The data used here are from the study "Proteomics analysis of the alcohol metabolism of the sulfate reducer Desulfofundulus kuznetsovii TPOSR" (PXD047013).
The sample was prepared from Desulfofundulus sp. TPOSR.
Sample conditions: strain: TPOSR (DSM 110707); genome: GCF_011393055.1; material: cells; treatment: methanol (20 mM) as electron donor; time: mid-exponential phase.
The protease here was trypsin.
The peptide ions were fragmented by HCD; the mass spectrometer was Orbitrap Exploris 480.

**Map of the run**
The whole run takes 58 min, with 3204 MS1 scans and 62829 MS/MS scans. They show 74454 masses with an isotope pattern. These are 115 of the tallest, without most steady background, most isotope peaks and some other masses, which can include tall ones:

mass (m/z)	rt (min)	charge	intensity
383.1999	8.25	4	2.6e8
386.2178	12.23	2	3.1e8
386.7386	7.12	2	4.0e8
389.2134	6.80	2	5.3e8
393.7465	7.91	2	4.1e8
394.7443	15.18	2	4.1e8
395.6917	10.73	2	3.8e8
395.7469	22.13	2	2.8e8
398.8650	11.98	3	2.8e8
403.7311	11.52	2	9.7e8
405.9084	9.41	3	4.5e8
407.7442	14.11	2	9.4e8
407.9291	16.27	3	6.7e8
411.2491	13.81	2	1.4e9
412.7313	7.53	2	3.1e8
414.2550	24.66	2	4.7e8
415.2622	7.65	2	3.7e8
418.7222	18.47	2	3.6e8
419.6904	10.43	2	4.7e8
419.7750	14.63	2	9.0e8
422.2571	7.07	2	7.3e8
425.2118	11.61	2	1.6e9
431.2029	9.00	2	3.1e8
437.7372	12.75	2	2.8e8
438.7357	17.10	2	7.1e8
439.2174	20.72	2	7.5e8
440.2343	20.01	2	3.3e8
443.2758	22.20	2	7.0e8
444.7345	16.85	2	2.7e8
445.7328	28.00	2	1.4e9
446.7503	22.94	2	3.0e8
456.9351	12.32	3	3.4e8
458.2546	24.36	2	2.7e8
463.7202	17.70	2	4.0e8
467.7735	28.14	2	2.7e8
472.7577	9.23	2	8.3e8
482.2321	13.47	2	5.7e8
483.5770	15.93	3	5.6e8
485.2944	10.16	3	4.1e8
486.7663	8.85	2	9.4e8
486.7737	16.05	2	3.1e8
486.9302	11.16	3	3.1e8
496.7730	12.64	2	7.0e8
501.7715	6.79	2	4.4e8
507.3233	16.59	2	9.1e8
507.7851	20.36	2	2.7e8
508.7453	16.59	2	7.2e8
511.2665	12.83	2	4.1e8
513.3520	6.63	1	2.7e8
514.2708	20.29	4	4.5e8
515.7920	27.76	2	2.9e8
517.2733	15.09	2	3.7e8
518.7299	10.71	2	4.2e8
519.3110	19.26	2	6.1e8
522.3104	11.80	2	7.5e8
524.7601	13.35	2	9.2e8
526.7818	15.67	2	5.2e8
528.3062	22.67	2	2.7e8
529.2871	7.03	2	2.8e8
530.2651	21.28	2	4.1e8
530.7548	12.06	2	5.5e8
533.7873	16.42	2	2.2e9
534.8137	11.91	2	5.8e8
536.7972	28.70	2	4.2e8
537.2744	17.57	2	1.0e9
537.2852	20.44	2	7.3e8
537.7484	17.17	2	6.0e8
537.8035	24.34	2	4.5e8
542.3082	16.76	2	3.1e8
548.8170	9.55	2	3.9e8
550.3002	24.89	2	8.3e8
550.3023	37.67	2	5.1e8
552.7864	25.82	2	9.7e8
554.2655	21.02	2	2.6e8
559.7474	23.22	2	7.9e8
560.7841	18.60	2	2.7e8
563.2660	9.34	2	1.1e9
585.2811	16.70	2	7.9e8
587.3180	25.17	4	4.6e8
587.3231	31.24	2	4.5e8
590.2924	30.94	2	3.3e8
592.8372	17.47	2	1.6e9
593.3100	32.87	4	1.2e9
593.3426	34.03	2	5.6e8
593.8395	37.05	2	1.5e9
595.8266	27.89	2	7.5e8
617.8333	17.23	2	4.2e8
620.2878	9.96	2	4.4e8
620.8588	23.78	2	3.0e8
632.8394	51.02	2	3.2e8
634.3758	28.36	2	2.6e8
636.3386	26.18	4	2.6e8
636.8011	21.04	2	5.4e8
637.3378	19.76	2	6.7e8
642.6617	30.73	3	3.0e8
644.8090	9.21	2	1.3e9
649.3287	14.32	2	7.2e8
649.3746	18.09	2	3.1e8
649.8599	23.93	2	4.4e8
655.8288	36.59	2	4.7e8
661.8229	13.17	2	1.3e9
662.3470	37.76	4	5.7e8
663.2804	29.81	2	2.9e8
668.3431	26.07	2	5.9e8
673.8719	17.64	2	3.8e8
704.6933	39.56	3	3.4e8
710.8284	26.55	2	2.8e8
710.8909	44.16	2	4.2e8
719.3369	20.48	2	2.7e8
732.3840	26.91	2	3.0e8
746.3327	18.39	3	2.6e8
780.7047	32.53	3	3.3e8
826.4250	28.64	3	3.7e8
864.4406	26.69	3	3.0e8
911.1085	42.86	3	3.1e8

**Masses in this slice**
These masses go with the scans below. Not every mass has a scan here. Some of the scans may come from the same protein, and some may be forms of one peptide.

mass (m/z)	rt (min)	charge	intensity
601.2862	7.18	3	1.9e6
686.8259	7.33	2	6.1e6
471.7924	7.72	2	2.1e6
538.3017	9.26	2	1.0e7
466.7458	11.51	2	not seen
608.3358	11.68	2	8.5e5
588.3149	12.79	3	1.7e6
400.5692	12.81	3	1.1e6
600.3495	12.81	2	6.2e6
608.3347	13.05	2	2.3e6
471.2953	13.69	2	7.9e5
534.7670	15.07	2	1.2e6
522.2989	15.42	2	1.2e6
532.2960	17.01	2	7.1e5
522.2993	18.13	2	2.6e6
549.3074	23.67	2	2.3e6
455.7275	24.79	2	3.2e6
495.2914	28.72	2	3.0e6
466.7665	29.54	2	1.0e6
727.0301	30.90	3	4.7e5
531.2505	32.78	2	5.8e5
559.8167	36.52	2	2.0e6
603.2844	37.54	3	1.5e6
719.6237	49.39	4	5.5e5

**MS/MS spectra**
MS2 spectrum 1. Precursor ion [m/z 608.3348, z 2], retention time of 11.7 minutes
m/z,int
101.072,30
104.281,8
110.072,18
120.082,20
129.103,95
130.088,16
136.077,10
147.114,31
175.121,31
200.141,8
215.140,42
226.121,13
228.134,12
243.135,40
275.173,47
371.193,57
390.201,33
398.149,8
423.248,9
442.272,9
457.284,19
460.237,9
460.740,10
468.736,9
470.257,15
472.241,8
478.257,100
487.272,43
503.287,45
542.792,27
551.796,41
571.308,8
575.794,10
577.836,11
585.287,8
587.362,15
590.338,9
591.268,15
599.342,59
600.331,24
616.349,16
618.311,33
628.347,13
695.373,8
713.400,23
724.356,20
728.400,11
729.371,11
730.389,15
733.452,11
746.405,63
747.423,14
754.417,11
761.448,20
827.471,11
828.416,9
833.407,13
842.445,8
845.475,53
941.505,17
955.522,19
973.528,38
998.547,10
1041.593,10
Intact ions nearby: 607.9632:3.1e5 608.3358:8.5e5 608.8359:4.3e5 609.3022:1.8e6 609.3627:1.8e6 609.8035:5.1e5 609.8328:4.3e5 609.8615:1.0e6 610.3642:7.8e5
Putative IDs:
- LEQVKDLDGAK	near certain, 99%
Source protein: Alanine--tRNA ligase (alaS, A0A1M6ID53, Desulfofundulus thermosubterraneus)
Assignments: Q immonium 101.07, y1-H2O 129.10, y1-NH3 130.09, y1 147.11, y2-H2O 200.14, a2 215.14, int(QV) 228.13, b2 243.14, y3 275.17, b3 371.19, y4 390.20, y8 2+ 423.25, a4 442.27, b4 470.26, int(KDLD) 472.24, y9-H2O 2+ 478.26, y9 2+ 487.27, y5 503.29, y10-H2O 2+ 542.79, y10 2+ 551.80, precursor-H2O 2+ 599.34, y6 618.31, b6-H2O 695.37, b6 713.40, y7-H2O 728.40, y7-NH3 729.37, y7 746.41, y8-H2O 827.47, y8 845.48, b8 941.51, y9-H2O 955.52, y9 973.53

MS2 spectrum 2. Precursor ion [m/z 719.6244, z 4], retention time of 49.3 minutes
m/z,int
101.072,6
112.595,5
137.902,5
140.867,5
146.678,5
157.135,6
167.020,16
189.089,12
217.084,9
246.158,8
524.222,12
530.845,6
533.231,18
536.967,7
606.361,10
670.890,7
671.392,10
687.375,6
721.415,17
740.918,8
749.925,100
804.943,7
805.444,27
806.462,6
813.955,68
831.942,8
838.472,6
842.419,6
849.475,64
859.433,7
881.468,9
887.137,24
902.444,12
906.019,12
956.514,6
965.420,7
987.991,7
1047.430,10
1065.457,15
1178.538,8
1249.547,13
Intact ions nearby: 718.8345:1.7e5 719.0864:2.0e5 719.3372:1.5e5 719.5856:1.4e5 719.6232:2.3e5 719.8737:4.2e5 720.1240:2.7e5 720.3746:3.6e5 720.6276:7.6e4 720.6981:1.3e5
Putative IDs:
- SEEERFGETLAQGTEILNRLVQEAR	very likely, 90%
Source protein: Alanine--tRNA ligase (alaS, A0A1M6ID53, Desulfofundulus thermosubterraneus)
Assignments: Q immonium 101.07, a2 189.09, b2 217.08, y2 246.16, b9-H2O 2+ 524.22, b9 2+ 533.23, y11 2+ 670.89, y11 2+ 13C 671.39, y12 2+ 721.42, y13-H2O 2+ 740.92, y13 2+ 749.93, y14-H2O 2+ 804.94, y14-NH3 2+ 805.44, y14 2+ 813.96, y15 2+ 849.48, y23 3+ 887.14, y16 2+ 906.02, b9 1065.46, b10 1178.54

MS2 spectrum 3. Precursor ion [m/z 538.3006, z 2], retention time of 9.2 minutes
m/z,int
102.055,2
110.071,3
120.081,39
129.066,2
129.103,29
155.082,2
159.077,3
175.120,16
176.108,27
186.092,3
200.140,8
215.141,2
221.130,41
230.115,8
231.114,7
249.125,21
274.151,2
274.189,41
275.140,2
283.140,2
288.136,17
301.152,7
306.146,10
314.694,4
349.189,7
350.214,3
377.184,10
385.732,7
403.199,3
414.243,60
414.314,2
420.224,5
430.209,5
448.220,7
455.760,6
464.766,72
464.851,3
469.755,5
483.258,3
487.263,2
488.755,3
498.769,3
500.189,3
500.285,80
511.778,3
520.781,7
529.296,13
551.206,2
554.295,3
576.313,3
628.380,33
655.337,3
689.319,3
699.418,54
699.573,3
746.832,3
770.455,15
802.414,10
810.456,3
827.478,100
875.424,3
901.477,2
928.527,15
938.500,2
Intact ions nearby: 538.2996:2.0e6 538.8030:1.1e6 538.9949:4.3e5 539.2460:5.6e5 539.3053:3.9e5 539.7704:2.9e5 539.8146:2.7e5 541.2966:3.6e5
Putative IDs:
- FTGAAKPEVR	near certain, 99%
Source protein: Alanine--tRNA ligase (alaS, A0A1M6ID53, Desulfofundulus thermosubterraneus)
Assignments: E immonium 102.06, F immonium 120.08, int(GA) 129.07, int(TG) 159.08, y1 175.12, int(AK) 200.14, a2 221.13, int(TGA) 230.12, b2-H2O 231.11, b2 249.13, y2 274.19, b3-H2O 288.14, int(TGAA) 301.15, b3 306.15, y5 2+ 314.69, a4 349.19, y6 2+ 350.21, b4 377.18, y7 2+ 385.73, y8 2+ 414.24, a5 420.22, b5-H2O 430.21, b5 448.22, y9-H2O 2+ 455.76, y9 2+ 464.77, y4-NH3 483.26, y4 500.29, precursor-H2O 2+ 529.30, b6 576.31, y5 628.38, y6 699.42, y7 770.46, b8 802.41, y8-NH3 810.46, y8 827.48, b9 901.48, y9 928.53

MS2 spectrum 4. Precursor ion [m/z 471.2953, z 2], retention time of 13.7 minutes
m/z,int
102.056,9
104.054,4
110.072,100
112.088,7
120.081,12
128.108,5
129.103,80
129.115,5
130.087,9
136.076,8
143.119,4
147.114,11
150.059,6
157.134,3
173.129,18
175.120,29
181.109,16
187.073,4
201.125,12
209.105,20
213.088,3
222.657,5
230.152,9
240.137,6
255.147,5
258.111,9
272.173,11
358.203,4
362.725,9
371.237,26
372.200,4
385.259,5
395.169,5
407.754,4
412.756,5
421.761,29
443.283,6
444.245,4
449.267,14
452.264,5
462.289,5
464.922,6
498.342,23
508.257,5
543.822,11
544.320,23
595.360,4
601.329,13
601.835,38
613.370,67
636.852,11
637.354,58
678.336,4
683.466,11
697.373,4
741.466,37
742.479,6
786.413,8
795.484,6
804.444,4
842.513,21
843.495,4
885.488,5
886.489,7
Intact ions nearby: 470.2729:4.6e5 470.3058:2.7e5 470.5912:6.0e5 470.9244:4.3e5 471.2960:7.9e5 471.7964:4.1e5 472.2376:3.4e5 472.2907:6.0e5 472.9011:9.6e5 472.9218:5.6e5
Putative IDs:
- VTKDLLPR	near certain, 99%
Source protein: Alanine--tRNA ligase (alaS, A0A1M6ID53, Desulfofundulus thermosubterraneus)
Assignments: R-NH3 immonium 112.09, R immonium 129.12, a2 173.13, y1 175.12, b2 201.13, y2-NH3 255.15, y2 272.17, y6-NH3 2+ 362.73, y6 2+ 371.24, y3 385.26, y7-H2O 2+ 412.76, y7 2+ 421.76, b4 444.25, precursor-H2O 2+ 462.29, y4 498.34, y5-H2O 595.36, y5 613.37, y6 741.47, y7 842.51

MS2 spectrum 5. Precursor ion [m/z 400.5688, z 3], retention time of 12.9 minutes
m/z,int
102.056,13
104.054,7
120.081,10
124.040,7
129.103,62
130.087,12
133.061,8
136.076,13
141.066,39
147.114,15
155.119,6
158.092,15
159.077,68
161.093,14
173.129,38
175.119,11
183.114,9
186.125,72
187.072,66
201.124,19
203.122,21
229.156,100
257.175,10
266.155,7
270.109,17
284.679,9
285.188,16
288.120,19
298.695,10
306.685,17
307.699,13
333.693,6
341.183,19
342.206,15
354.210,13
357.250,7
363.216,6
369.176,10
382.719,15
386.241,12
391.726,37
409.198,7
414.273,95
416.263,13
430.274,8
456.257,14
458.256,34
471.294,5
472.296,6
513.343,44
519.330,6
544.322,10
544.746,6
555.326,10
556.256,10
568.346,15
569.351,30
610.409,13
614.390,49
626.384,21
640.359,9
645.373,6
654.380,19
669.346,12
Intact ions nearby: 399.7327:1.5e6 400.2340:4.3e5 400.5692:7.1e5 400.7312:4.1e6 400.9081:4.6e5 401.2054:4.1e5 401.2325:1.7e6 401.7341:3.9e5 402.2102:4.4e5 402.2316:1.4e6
Putative IDs:
- RVEAVTGAGALR	very likely, 90%
Source protein: Alanine--tRNA ligase (alaS, A0A1M6ID53, Desulfofundulus thermosubterraneus)
Assignments: E immonium 102.06, y1-NH3 158.09, y1 175.12, y4 416.26, b4 456.26, y6 544.32, b5 555.33, y7 645.37

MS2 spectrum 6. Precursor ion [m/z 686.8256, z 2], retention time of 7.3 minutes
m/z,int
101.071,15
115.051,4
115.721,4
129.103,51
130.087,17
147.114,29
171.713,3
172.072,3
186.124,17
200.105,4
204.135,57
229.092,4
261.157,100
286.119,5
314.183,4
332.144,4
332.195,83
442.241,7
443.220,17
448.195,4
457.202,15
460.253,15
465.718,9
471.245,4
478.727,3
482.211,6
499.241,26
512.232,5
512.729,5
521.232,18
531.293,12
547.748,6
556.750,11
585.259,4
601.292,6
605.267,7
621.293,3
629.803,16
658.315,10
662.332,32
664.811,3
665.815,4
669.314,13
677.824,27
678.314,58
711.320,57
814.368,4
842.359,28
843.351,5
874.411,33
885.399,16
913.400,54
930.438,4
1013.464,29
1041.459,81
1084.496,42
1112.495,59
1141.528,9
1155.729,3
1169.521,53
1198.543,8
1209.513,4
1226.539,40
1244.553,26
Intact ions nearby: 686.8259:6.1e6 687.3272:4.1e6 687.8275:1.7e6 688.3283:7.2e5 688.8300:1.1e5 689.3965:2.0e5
Putative IDs:
- GGGGGGRPDMAQAGGK	near certain, 99%
Source protein: Alanine--tRNA ligase (alaS, A0A1M6ID53, Desulfofundulus thermosubterraneus)
Assignments: Q immonium 101.07, b2 115.05, y1-H2O 129.10, y1-NH3 130.09, y1 147.11, b3 172.07, y2-H2O 186.12, int(AQ) 200.11, y2 204.14, b4 229.09, y3 261.16, b5 286.12, y4-H2O 314.18, y4 332.20, b11-H2O 2+ 448.20, b11 2+ 457.20, y5 460.25, a7 471.25, b7-NH3 482.21, b7 499.24, b12-H2O 2+ 512.23, b12-H2O 2+ 13C 512.73, b12 2+ 521.23, y6 531.29, b13-H2O 2+ 547.75, b13 2+ 556.75, b14 2+ 585.26, y13 2+ 601.29, y14-NH3 2+ 621.29, y14 2+ 629.80, y15 2+ 658.32, y7 662.33, precursor-H2O 2+ 677.82, precursor-NH3 2+ 678.31, b9 711.32, a10 814.37, b10 842.36, y9 874.41, a11 885.40, b11 913.40, a12 1013.46, b12 1041.46, a13 1084.50, b13 1112.50, a14 1141.53, b14 1169.52, a15 1198.54, b15-NH3 1209.51, b15 1226.54

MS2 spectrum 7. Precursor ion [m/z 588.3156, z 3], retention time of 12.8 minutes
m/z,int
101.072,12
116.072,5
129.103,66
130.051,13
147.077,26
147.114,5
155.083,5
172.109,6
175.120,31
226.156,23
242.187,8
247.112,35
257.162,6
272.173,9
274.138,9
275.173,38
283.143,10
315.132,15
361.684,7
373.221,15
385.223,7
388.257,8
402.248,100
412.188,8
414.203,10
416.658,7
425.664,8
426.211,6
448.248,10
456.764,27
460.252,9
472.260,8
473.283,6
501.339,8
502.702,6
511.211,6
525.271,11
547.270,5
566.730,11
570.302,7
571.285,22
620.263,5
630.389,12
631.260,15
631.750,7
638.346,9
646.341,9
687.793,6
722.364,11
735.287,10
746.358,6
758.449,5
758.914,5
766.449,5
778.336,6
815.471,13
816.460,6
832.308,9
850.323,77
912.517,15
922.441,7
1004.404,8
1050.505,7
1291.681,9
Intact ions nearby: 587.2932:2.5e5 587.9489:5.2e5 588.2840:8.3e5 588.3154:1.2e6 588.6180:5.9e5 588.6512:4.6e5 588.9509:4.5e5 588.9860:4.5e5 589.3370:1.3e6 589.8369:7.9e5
Putative IDs:
- LRHEADEAQKIPKPM	very likely, 90%
Source protein: Uncharacterized protein (SAMN02745219_00898, A0A1M6DG44, Desulfofundulus thermosubterraneus)
Assignments: Q immonium 101.07, y2 247.11, b6 2+ 361.68, b7 2+ 426.21, y8 2+ 456.76, y4 472.26, y10-NH3 2+ 570.30, b11 2+ 646.34, b6 722.36, b13 2+ 758.91, y8 912.52, b8 922.44, b9 1050.51, b11 1291.68

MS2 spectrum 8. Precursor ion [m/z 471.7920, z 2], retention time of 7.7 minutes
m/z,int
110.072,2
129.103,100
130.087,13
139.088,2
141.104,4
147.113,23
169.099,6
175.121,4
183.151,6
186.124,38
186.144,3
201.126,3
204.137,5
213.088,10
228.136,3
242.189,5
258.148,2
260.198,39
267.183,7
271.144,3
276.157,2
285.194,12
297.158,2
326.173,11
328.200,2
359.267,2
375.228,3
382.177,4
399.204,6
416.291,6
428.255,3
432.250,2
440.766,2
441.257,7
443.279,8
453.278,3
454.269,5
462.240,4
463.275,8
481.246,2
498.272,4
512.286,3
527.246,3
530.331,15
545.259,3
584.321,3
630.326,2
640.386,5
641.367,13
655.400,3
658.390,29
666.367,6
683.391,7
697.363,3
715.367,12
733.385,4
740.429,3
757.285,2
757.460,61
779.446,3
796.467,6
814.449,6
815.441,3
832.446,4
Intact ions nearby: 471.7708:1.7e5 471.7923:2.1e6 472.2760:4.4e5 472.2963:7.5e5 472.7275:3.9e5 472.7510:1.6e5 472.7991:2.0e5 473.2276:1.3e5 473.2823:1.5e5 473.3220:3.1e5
Putative IDs:
- GKVQNGVLK	near certain, 99%
Source protein: Alanine--tRNA ligase (alaS, A0A1M6ID53, Desulfofundulus thermosubterraneus)
Assignments: y1-H2O 129.10, y1-NH3 130.09, y1 147.11, b2-NH3 169.10, b2 186.12, int(VQ) 228.14, y2-H2O 242.19, y2 260.20, b3-H2O 267.18, int(NGV) 271.14, b3 285.19, y3 359.27, y4 416.29, y8 2+ 443.28, precursor-NH3 2+ 463.28, y5 530.33, b6 584.32, y6-NH3 641.37, y6 658.39, b7-NH3 666.37, b7 683.39, y7-NH3 740.43, y7 757.46, b8-NH3 779.45, b8 796.47

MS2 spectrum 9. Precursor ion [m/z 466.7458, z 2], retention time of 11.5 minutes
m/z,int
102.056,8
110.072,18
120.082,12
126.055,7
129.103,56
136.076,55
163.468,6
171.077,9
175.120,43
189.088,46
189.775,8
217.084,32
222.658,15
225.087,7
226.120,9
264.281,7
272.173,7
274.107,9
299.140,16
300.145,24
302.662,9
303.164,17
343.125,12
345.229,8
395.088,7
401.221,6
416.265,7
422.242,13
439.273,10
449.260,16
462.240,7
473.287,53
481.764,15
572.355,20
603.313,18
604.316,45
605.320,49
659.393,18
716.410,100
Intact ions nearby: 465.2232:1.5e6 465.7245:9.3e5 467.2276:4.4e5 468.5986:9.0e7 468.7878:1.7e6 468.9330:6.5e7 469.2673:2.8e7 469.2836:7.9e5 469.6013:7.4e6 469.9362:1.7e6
Putative IDs:
- SEGSVGAGLR	near certain, 99%
Source protein: Alanine--tRNA ligase (alaS, A0A1M6ID53, Desulfofundulus thermosubterraneus)
Assignments: E immonium 102.06, y1 175.12, a2 189.09, b2 217.08, b3 274.11, b4-H2O 343.13, y3 345.23, y4 416.27, y5 473.29, y6 572.36, y7 659.39, y8 716.41

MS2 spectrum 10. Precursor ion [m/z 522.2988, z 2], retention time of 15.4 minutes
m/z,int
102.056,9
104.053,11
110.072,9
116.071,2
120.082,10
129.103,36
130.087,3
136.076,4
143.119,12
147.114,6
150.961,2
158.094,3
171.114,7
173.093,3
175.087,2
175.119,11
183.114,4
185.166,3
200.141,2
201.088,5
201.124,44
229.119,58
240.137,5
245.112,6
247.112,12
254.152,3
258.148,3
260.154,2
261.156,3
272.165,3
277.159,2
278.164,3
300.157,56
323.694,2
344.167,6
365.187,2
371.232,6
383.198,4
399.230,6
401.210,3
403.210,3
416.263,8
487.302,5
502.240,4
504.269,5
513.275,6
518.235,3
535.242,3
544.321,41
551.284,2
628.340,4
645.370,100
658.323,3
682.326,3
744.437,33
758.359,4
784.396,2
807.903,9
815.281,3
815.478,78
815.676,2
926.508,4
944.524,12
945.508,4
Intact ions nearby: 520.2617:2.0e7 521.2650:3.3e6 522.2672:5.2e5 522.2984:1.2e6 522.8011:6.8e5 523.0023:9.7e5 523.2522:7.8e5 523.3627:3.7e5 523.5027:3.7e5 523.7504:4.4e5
Against scan 5, the neutral mass is about 156.10 Da lighter. Recurring here: that scan's y1, y4, y6 and y7. Moved by the same mass: that scan's b4 to 300.16 (b3 here), b5 to 399.23 (b4 here).
Putative IDs:
- VEAVTGAGALR	near certain, 99%
Source protein: Alanine--tRNA ligase (alaS, A0A1M6ID53, Desulfofundulus thermosubterraneus)
Assignments: E immonium 102.06, int(AV-CO) 143.12, y1-NH3 158.09, int(AV) 171.11, int(EA-CO) 173.09, y1 175.12, int(EA) 201.09, a2 201.12, b2 229.12, int(VTG-H2O) 240.14, int(VTG) 258.15, a3 272.17, b3 300.16, a4 371.23, b4 399.23, y4 416.26, y5 487.30, y6 544.32, b7 628.34, y7 645.37, y8 744.44, y9 815.48, y10-H2O 926.51, y10 944.52

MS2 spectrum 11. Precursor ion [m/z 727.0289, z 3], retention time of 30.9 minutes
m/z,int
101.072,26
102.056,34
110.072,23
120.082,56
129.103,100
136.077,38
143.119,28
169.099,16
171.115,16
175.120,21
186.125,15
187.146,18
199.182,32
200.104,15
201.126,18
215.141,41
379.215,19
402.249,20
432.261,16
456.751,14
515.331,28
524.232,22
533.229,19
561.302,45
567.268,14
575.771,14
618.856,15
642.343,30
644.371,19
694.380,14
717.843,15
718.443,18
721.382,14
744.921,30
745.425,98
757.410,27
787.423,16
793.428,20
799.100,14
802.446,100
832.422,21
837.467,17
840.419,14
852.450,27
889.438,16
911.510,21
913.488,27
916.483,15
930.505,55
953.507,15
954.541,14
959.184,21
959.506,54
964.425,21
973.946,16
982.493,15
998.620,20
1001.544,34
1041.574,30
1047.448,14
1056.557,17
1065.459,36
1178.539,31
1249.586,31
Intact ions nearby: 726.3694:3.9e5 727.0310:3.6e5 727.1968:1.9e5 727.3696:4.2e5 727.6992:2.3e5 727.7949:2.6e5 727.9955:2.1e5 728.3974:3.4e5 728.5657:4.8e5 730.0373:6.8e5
Compared with scan 2, the neutral mass is about 696.40 Da lighter. Shared peaks include that scan's b9, b9 2+ and b10.
Putative IDs:
- SEEERFGETLAQGTEILNR	near certain, 99%
Source protein: Alanine--tRNA ligase (alaS, A0A1M6ID53, Desulfofundulus thermosubterraneus)
Assignments: Q immonium 101.07, E immonium 102.06, F immonium 120.08, y1 175.12, y3 402.25, y8-H2O 2+ 456.75, y4 515.33, b9-H2O 2+ 524.23, b9 2+ 533.23, y5 644.37, y6 745.43, y7 802.45, y8-NH3 913.49, y8 930.51, y9 1001.54, b9-H2O 1047.45, b9 1065.46, b10 1178.54, b11 1249.59

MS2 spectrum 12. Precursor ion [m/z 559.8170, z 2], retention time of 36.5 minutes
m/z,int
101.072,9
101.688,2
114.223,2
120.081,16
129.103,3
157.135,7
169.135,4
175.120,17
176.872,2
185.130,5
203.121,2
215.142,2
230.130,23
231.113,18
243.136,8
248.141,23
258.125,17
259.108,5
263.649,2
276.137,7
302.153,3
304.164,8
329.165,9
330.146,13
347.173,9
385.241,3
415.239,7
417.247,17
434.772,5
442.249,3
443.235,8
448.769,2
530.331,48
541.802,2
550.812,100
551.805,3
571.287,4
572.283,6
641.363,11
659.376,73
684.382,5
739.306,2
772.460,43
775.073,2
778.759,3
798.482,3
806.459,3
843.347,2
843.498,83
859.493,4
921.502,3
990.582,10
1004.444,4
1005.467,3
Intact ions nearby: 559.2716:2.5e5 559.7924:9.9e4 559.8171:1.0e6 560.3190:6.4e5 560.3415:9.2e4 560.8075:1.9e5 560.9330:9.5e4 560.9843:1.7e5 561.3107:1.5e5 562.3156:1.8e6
Putative IDs:
- QFALELLER	near certain, 99%
Source protein: Aminotransferase (SAMN02745219_00355, A0A1M6B9D4, Desulfofundulus thermosubterraneus)
Assignments: a1 101.07, F immonium 120.08, int(AL-CO) 157.14, y1 175.12, int(AL) 185.13, int(LE-CO) 215.14, int(LE) 243.14, a2 248.14, b2-H2O 258.13, b2-NH3 259.11, b2 276.14, y2 304.16, b3-H2O 329.17, b3-NH3 330.15, b3 347.17, y3 417.25, b4-H2O 442.25, b4-NH3 443.24, y4 530.33, precursor-H2O 2+ 550.81, b5-H2O 571.29, y5-H2O 641.36, y5 659.38, b6-H2O 684.38, y6 772.46, y7 843.50

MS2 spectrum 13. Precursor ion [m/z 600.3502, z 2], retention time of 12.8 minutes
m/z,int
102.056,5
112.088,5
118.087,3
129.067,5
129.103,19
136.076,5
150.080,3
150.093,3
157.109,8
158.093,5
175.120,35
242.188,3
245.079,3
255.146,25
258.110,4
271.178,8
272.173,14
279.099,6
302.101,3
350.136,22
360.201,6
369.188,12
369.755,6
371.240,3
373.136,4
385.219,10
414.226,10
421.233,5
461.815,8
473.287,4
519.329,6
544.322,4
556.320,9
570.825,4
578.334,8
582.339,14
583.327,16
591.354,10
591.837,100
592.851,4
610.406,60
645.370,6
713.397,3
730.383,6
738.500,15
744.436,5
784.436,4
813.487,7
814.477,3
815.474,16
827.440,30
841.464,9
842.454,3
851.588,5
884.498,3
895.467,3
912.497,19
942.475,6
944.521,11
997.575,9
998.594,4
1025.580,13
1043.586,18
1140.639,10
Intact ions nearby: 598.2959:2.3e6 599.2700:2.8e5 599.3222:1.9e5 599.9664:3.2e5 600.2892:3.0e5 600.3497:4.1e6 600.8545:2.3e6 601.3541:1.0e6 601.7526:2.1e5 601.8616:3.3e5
The same neutral mass as scan 5, at another charge and at about the same time. Shared peaks include scan 5's y1, y6 and y7.
Putative IDs:
- RVEAVTGAGALR	near certain, 99%
Source protein: Alanine--tRNA ligase (alaS, A0A1M6ID53, Desulfofundulus thermosubterraneus)
Assignments: E immonium 102.06, R-NH3 immonium 112.09, y1-H2O 157.11, y1-NH3 158.09, y1 175.12, y2-NH3 271.18, b3 385.22, b9 2+ 421.23, y6 544.32, precursor-NH3 2+ 591.84, y7 645.37, b7 713.40, y8 744.44, b8 784.44, y9 815.47, b9 841.46, a10 884.50, b10-NH3 895.47, b10 912.50, y10 944.52, b11 1025.58, y11 1043.59

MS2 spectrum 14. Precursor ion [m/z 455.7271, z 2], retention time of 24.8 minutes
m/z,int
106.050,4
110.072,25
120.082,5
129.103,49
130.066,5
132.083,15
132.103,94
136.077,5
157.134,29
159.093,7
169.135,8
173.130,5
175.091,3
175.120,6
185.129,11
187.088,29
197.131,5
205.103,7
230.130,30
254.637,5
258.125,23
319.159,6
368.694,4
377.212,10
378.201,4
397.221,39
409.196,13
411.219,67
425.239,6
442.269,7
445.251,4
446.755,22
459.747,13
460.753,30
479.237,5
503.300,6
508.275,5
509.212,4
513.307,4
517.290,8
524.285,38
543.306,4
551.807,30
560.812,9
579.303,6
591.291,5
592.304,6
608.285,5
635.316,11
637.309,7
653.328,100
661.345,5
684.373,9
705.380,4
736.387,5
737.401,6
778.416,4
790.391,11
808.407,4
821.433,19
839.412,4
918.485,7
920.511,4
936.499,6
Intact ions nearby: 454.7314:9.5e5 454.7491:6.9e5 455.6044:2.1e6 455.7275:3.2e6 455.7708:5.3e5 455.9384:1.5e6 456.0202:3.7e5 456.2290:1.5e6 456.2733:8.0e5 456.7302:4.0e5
Putative IDs:
- AWEFTTR	near certain, 98%
Source protein: Alanine--tRNA ligase (alaS, A0A1M6ID53, Desulfofundulus thermosubterraneus)
Assignments: F immonium 120.08, W immonium 159.09, y1 175.12, a2 230.13, b2 258.13, y3 377.21, y4 524.29, y5-H2O 635.32, y5 653.33, y6 839.41

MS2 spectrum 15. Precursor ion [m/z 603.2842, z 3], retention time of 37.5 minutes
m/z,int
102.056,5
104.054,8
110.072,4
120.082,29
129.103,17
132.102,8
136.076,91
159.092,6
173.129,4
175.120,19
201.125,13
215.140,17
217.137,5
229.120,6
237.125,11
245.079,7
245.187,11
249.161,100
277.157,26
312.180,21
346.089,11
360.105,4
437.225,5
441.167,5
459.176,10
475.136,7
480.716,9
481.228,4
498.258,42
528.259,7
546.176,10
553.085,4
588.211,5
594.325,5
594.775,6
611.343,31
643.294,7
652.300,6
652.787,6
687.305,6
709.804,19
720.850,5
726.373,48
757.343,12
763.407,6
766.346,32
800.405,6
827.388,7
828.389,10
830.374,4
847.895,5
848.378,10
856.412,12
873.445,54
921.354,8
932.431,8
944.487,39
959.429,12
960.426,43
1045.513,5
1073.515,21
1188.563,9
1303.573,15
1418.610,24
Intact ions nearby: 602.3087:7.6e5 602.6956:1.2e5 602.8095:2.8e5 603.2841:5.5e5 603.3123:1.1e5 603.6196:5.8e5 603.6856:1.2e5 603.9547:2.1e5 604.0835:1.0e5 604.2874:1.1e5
Putative IDs:
- IYLDDDEAFDIWHR	near certain, 99%
Source protein: Alanine--tRNA ligase (alaS, A0A1M6ID53, Desulfofundulus thermosubterraneus)
Assignments: E immonium 102.06, H immonium 110.07, F immonium 120.08, Y immonium 136.08, W immonium 159.09, y1 175.12, int(LD-CO) 201.13, int(LD) 229.12, int(DE) 245.08, a2 249.16, b2 277.16, y2 312.18, int(DDD) 346.09, int(DDE) 360.11, y6 2+ 437.23, int(LDDD) 459.18, int(DDDE) 475.14, y3-NH3 481.23, y3 498.26, y8-H2O 2+ 528.26, y4-NH3 594.33, y9 2+ 594.78, y4 611.34, y10-H2O 2+ 643.29, y10 2+ 652.30, y11 2+ 709.80, y5 726.37, y12-H2O 2+ 757.34, y12 2+ 766.35, y13 2+ 847.90, y6-NH3 856.41, y6 873.45, y7 944.49, y8 1073.52, y9 1188.56, y10 1303.57, y11 1418.61

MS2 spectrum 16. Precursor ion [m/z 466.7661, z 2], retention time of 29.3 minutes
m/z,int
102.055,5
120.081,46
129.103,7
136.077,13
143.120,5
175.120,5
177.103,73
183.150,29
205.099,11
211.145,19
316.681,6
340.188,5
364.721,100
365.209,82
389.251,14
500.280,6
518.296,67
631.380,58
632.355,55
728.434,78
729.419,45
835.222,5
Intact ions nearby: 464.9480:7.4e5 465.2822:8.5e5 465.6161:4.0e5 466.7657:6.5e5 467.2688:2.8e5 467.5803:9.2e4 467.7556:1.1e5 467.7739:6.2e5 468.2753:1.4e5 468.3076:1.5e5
Putative IDs:
- GFPLELTR	near certain, 99%
Source protein: Alanine--tRNA ligase (alaS, A0A1M6ID53, Desulfofundulus thermosubterraneus)
Assignments: E immonium 102.06, F immonium 120.08, y1 175.12, a2 177.10, int(PL-CO) 183.15, b2 205.10, int(PL) 211.15, int(PLE) 340.19, y6 2+ 364.72, y3 389.25, y4 518.30, y5 631.38, y6 728.43

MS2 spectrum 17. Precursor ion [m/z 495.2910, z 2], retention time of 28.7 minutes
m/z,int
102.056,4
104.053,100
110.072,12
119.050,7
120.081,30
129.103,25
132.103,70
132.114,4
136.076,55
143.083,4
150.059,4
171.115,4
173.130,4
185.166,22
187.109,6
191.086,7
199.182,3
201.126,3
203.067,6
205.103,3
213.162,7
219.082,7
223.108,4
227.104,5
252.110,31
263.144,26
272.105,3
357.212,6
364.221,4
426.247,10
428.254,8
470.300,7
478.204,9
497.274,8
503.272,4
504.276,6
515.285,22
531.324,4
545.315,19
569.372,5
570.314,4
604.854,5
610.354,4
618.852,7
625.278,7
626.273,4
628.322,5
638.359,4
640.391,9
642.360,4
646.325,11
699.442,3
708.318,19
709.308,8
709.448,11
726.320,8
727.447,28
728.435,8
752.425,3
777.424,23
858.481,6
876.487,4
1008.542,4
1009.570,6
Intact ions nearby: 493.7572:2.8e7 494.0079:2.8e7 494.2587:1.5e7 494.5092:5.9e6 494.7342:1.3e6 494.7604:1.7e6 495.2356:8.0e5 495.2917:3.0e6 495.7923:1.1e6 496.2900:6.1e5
Putative IDs:
- LVKEVASML	near certain, 99%
Source protein: Alanine--tRNA ligase (alaS, A0A1M6ID53, Desulfofundulus thermosubterraneus)
Assignments: E immonium 102.06, M immonium 104.05, y1 132.10, int(VA) 171.12, a2 185.17, int(SM-CO) 191.09, b2 213.16, int(SM) 219.08, y2 263.14, int(VKE) 357.21, b7 2+ 364.22, int(KEVA) 428.25, b4 470.30, b5 569.37, a7 699.44, b7 727.45, y7 777.42, b8 858.48, y8 876.49

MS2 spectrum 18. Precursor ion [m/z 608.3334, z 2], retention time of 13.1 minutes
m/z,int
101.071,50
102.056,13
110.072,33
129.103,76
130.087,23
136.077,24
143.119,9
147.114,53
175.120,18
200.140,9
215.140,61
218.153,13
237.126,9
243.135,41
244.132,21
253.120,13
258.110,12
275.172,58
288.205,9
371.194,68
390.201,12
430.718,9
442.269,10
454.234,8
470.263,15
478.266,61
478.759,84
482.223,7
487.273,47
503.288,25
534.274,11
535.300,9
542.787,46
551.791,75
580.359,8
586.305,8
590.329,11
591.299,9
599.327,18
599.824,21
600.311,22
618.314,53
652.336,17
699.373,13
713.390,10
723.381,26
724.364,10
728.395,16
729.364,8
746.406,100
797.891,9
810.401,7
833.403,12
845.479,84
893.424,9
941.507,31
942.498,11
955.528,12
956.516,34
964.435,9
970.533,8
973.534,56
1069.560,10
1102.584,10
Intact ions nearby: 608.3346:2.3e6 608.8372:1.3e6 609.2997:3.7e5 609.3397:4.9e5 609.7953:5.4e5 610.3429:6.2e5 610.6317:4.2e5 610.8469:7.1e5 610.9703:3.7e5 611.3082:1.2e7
Same precursor as scan 1. Shared peaks include scan 1's y4, y5, y6, y7, y8, y9, y9 2+ and y10 2+.
Putative IDs:
- LEQVKDLDGAK	near certain, 99%
Source protein: Alanine--tRNA ligase (alaS, A0A1M6ID53, Desulfofundulus thermosubterraneus)
Assignments: Q immonium 101.07, E immonium 102.06, y1-H2O 129.10, y1-NH3 130.09, y1 147.11, y2-H2O 200.14, a2 215.14, y2 218.15, b2 243.14, int(KD) 244.13, int(EQ) 258.11, y3 275.17, b3 371.19, y4 390.20, a4 442.27, b4 470.26, y9-H2O 2+ 478.27, y9-NH3 2+ 478.76, y9 2+ 487.27, y5 503.29, y10-H2O 2+ 542.79, y10 2+ 551.79, b5-H2O 580.36, precursor-H2O 2+ 599.33, precursor-NH3 2+ 599.82, y6-H2O 600.31, y6 618.31, b6 713.39, y7-H2O 728.40, y7 746.41, y8 845.48, b8 941.51, y9-H2O 955.53, y9-NH3 956.52, y9 973.53, b10 1069.56, y10 1102.58

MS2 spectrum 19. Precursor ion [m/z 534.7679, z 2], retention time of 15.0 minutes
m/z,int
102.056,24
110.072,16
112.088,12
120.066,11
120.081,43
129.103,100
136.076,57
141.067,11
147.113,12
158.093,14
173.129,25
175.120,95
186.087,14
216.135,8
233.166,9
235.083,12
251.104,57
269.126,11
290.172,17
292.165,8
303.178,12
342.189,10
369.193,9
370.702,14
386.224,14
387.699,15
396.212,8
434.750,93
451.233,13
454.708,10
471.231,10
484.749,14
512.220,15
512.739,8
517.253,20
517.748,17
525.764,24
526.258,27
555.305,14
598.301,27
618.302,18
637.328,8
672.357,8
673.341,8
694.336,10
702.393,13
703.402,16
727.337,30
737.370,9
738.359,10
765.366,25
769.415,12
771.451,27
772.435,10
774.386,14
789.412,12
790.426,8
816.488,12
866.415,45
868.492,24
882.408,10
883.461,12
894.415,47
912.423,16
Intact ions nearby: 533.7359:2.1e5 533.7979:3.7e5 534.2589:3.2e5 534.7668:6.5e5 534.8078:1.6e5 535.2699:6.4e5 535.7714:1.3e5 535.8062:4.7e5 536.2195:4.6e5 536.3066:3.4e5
Putative IDs:
- ANREFFER	near certain, 99%
Source protein: Aminotransferase (SAMN02745219_00355, A0A1M6B9D4, Desulfofundulus thermosubterraneus)
Assignments: E immonium 102.06, R-NH3 immonium 112.09, F immonium 120.08, a2 158.09, y1 175.12, b2 186.09, b3 342.19, y3 451.23, b4 471.23, precursor-H2O 2+ 525.76, precursor-NH3 2+ 526.26, y4 598.30, b5 618.30, y5 727.34, a6 737.37, b6 765.37, y6-NH3 866.42, b7 894.42

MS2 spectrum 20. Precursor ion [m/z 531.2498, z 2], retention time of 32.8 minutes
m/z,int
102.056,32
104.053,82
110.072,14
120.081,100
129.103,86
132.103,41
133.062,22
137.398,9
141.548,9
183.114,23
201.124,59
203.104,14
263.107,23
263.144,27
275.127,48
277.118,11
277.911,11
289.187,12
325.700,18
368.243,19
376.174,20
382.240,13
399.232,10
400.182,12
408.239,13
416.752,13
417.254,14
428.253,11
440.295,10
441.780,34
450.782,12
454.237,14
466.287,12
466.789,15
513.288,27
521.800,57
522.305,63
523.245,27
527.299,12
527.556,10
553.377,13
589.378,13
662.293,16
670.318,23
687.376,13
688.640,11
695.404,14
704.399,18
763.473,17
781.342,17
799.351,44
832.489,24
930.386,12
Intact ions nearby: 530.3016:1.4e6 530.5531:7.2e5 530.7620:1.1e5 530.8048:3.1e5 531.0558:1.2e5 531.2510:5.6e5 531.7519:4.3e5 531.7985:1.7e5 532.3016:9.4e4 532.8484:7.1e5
Putative IDs:
- HHTFFEML	near certain, 99%
Source protein: Alanine--tRNA ligase (alaS, A0A1M6ID53, Desulfofundulus thermosubterraneus)
Assignments: E immonium 102.06, M immonium 104.05, H immonium 110.07, F immonium 120.08, y1 132.10, y2 263.14, b2 275.13, b3 376.17, b6 2+ 400.18, b4 523.25, b5 670.32, b6-H2O 781.34, b6 799.35, b7 930.39

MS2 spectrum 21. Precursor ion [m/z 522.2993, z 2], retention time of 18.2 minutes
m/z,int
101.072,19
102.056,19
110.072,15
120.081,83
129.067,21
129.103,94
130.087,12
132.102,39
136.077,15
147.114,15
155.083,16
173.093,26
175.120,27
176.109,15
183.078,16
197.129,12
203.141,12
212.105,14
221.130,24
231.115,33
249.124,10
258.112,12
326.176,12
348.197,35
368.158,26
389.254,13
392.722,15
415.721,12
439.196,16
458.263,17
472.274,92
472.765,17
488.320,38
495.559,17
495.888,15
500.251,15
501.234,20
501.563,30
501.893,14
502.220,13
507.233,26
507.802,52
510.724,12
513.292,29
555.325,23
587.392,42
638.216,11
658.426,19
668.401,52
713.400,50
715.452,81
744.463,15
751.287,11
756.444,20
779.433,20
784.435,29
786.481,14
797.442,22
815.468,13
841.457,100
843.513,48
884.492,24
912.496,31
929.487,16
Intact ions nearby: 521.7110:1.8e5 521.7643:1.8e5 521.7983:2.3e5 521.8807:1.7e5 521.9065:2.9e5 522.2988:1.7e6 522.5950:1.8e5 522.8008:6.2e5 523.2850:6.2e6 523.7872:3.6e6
Relative to scan 13, the neutral mass is about 156.10 Da lighter. Recurring here: that scan's b7, b8, b9 and b10.
Putative IDs:
- RVEAVTGAGAL	near certain, 98%
Source protein: Alanine--tRNA ligase (alaS, A0A1M6ID53, Desulfofundulus thermosubterraneus)
Assignments: E immonium 102.06, y1 132.10, y2 203.14, b7-H2O 2+ 348.20, b8 2+ 392.72, precursor-H2O 2+ 513.29, b5 555.33, b7 713.40, a8 756.44, b8 784.44, b9 841.46, b10 912.50

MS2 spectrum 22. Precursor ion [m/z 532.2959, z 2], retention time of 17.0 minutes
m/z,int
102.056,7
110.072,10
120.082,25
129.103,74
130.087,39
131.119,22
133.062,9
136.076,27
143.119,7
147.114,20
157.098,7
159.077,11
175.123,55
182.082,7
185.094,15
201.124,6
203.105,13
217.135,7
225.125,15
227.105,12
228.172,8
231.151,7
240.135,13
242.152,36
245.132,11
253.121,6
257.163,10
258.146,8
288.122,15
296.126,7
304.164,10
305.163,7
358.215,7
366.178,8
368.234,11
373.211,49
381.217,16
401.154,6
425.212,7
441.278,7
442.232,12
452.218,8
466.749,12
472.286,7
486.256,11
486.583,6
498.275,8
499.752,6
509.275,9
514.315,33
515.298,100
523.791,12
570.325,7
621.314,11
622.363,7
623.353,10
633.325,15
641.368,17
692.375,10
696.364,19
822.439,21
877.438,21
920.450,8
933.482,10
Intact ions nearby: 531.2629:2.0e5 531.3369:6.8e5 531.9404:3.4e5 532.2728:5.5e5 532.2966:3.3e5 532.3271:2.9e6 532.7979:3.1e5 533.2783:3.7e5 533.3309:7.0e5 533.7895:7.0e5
Putative IDs:
- LQEALQKAY	near certain, 99%
Source protein: Alanine--tRNA ligase (alaS, A0A1M6ID53, Desulfofundulus thermosubterraneus)
Assignments: E immonium 102.06, Y immonium 136.08, y1 182.08, b2-NH3 225.13, b2 242.15, y2 253.12, y3 381.22, b4 442.23, y8-H2O 2+ 466.75, y4 509.28, y5 622.36, y7 822.44, y8-NH3 933.48

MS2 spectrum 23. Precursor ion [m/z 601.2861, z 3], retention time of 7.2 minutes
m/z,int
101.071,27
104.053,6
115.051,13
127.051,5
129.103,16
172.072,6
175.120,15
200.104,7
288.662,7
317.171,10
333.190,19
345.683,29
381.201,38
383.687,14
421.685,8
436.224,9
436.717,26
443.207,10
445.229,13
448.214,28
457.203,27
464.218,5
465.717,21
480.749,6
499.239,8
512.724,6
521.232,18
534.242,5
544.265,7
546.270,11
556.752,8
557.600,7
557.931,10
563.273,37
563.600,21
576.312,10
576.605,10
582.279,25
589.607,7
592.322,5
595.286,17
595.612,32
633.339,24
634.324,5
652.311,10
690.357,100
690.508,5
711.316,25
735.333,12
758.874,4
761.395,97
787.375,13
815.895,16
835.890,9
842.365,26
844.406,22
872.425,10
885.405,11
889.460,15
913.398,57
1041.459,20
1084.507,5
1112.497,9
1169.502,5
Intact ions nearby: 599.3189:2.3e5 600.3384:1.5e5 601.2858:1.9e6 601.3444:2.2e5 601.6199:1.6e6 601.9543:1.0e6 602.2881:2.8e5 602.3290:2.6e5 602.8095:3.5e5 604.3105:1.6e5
Relative to scan 6, this peptide measures about 429.20 Da heavier. Recurring here: that scan's b9, b10, b11, b11 2+, b12, b12 2+, b13 and b13 2+. Moved by the same mass: that scan's y1 to 576.31 (y5 here), y2 to 633.34 (y6 here), y3 to 690.36 (y7 here), y4 to 761.40 (y8 here), y5 to 889.46 (y9 here).
Putative IDs:
- GGGGGGRPDMAQAGGKDASR	near certain, 99%
Source protein: Alanine--tRNA ligase (alaS, A0A1M6ID53, Desulfofundulus thermosubterraneus)
Assignments: Q immonium 101.07, M immonium 104.05, b2 115.05, b3 172.07, y1 175.12, int(AQ) 200.10, y5 2+ 288.66, y6 2+ 317.17, y3 333.19, y7 2+ 345.68, y8 2+ 381.20, b10 2+ 421.69, y9-H2O 2+ 436.22, y9-NH3 2+ 436.72, y9 2+ 445.23, y4 448.21, b11 2+ 457.20, y10 2+ 480.75, b7 499.24, b12-NH3 2+ 512.72, b12 2+ 521.23, y17 3+ 544.27, y11 2+ 546.27, b13 2+ 556.75, y18 3+ 563.27, y5 576.31, y19 3+ 582.28, precursor-H2O 3+ 595.29, precursor-NH3 3+ 595.61, y6 633.34, y13 2+ 652.31, y7 690.36, b9 711.32, b17 2+ 735.33, y15 2+ 758.87, y8 761.40, y17 2+ 815.90, y18-NH3 2+ 835.89, b10 842.37, y18 2+ 844.41, y9-NH3 872.43, a11 885.41, y9 889.46, b11 913.40, b12 1041.46, a13 1084.51, b13 1112.50

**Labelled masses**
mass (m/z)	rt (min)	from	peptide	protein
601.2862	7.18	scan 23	GGGGGGRPDMAQAGGKDASR	alaS
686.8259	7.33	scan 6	GGGGGGRPDMAQAGGK	alaS
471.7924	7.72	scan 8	GKVQNGVLK	alaS
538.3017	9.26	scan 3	FTGAAKPEVR	alaS
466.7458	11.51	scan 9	SEGSVGAGLR	alaS
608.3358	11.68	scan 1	LEQVKDLDGAK	alaS
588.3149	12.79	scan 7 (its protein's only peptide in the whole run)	LRHEADEAQKIPKPM	Uncharacterized protein (A0A1M6DG44) (rests on one peptide)
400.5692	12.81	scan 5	RVEAVTGAGALR	alaS
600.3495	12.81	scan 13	RVEAVTGAGALR	alaS
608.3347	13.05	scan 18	LEQVKDLDGAK	alaS
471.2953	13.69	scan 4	VTKDLLPR	alaS
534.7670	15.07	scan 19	ANREFFER	Aminotransferase (A0A1M6B9D4)
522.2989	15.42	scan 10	VEAVTGAGALR	alaS
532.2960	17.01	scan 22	LQEALQKAY	alaS
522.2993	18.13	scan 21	RVEAVTGAGAL	alaS
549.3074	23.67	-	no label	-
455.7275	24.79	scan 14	AWEFTTR	alaS
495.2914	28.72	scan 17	LVKEVASML	alaS
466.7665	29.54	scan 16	GFPLELTR	alaS
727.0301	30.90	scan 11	SEEERFGETLAQGTEILNR	alaS
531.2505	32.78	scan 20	HHTFFEML	alaS
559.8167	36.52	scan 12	QFALELLER	Aminotransferase (A0A1M6B9D4)
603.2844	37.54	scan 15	IYLDDDEAFDIWHR	alaS
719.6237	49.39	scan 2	SEEERFGETLAQGTEILNRLVQEAR	alaS

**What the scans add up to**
- Scans 1, 2, 3, 4, 5, 6, 8, 9, 10, 11, 13, 14, 15, 16, 17, 18, 20, 21, 22 and 23: 18 peptides of Alanine--tRNA ligase (alaS, A0A1M6ID53, Desulfofundulus thermosubterraneus). These scans cover residues 49-58, 81-88, 105-111, 124-137, 351-375, 395-402, 535-543, 684-705, 762-772, 818-825 and 832-869 of its 878 residues.
- Scans 12 and 19: 2 peptides of Aminotransferase (SAMN02745219_00355, A0A1M6B9D4, Desulfofundulus thermosubterraneus). These scans cover residues 181-188 and 336-344 of its 388 residues.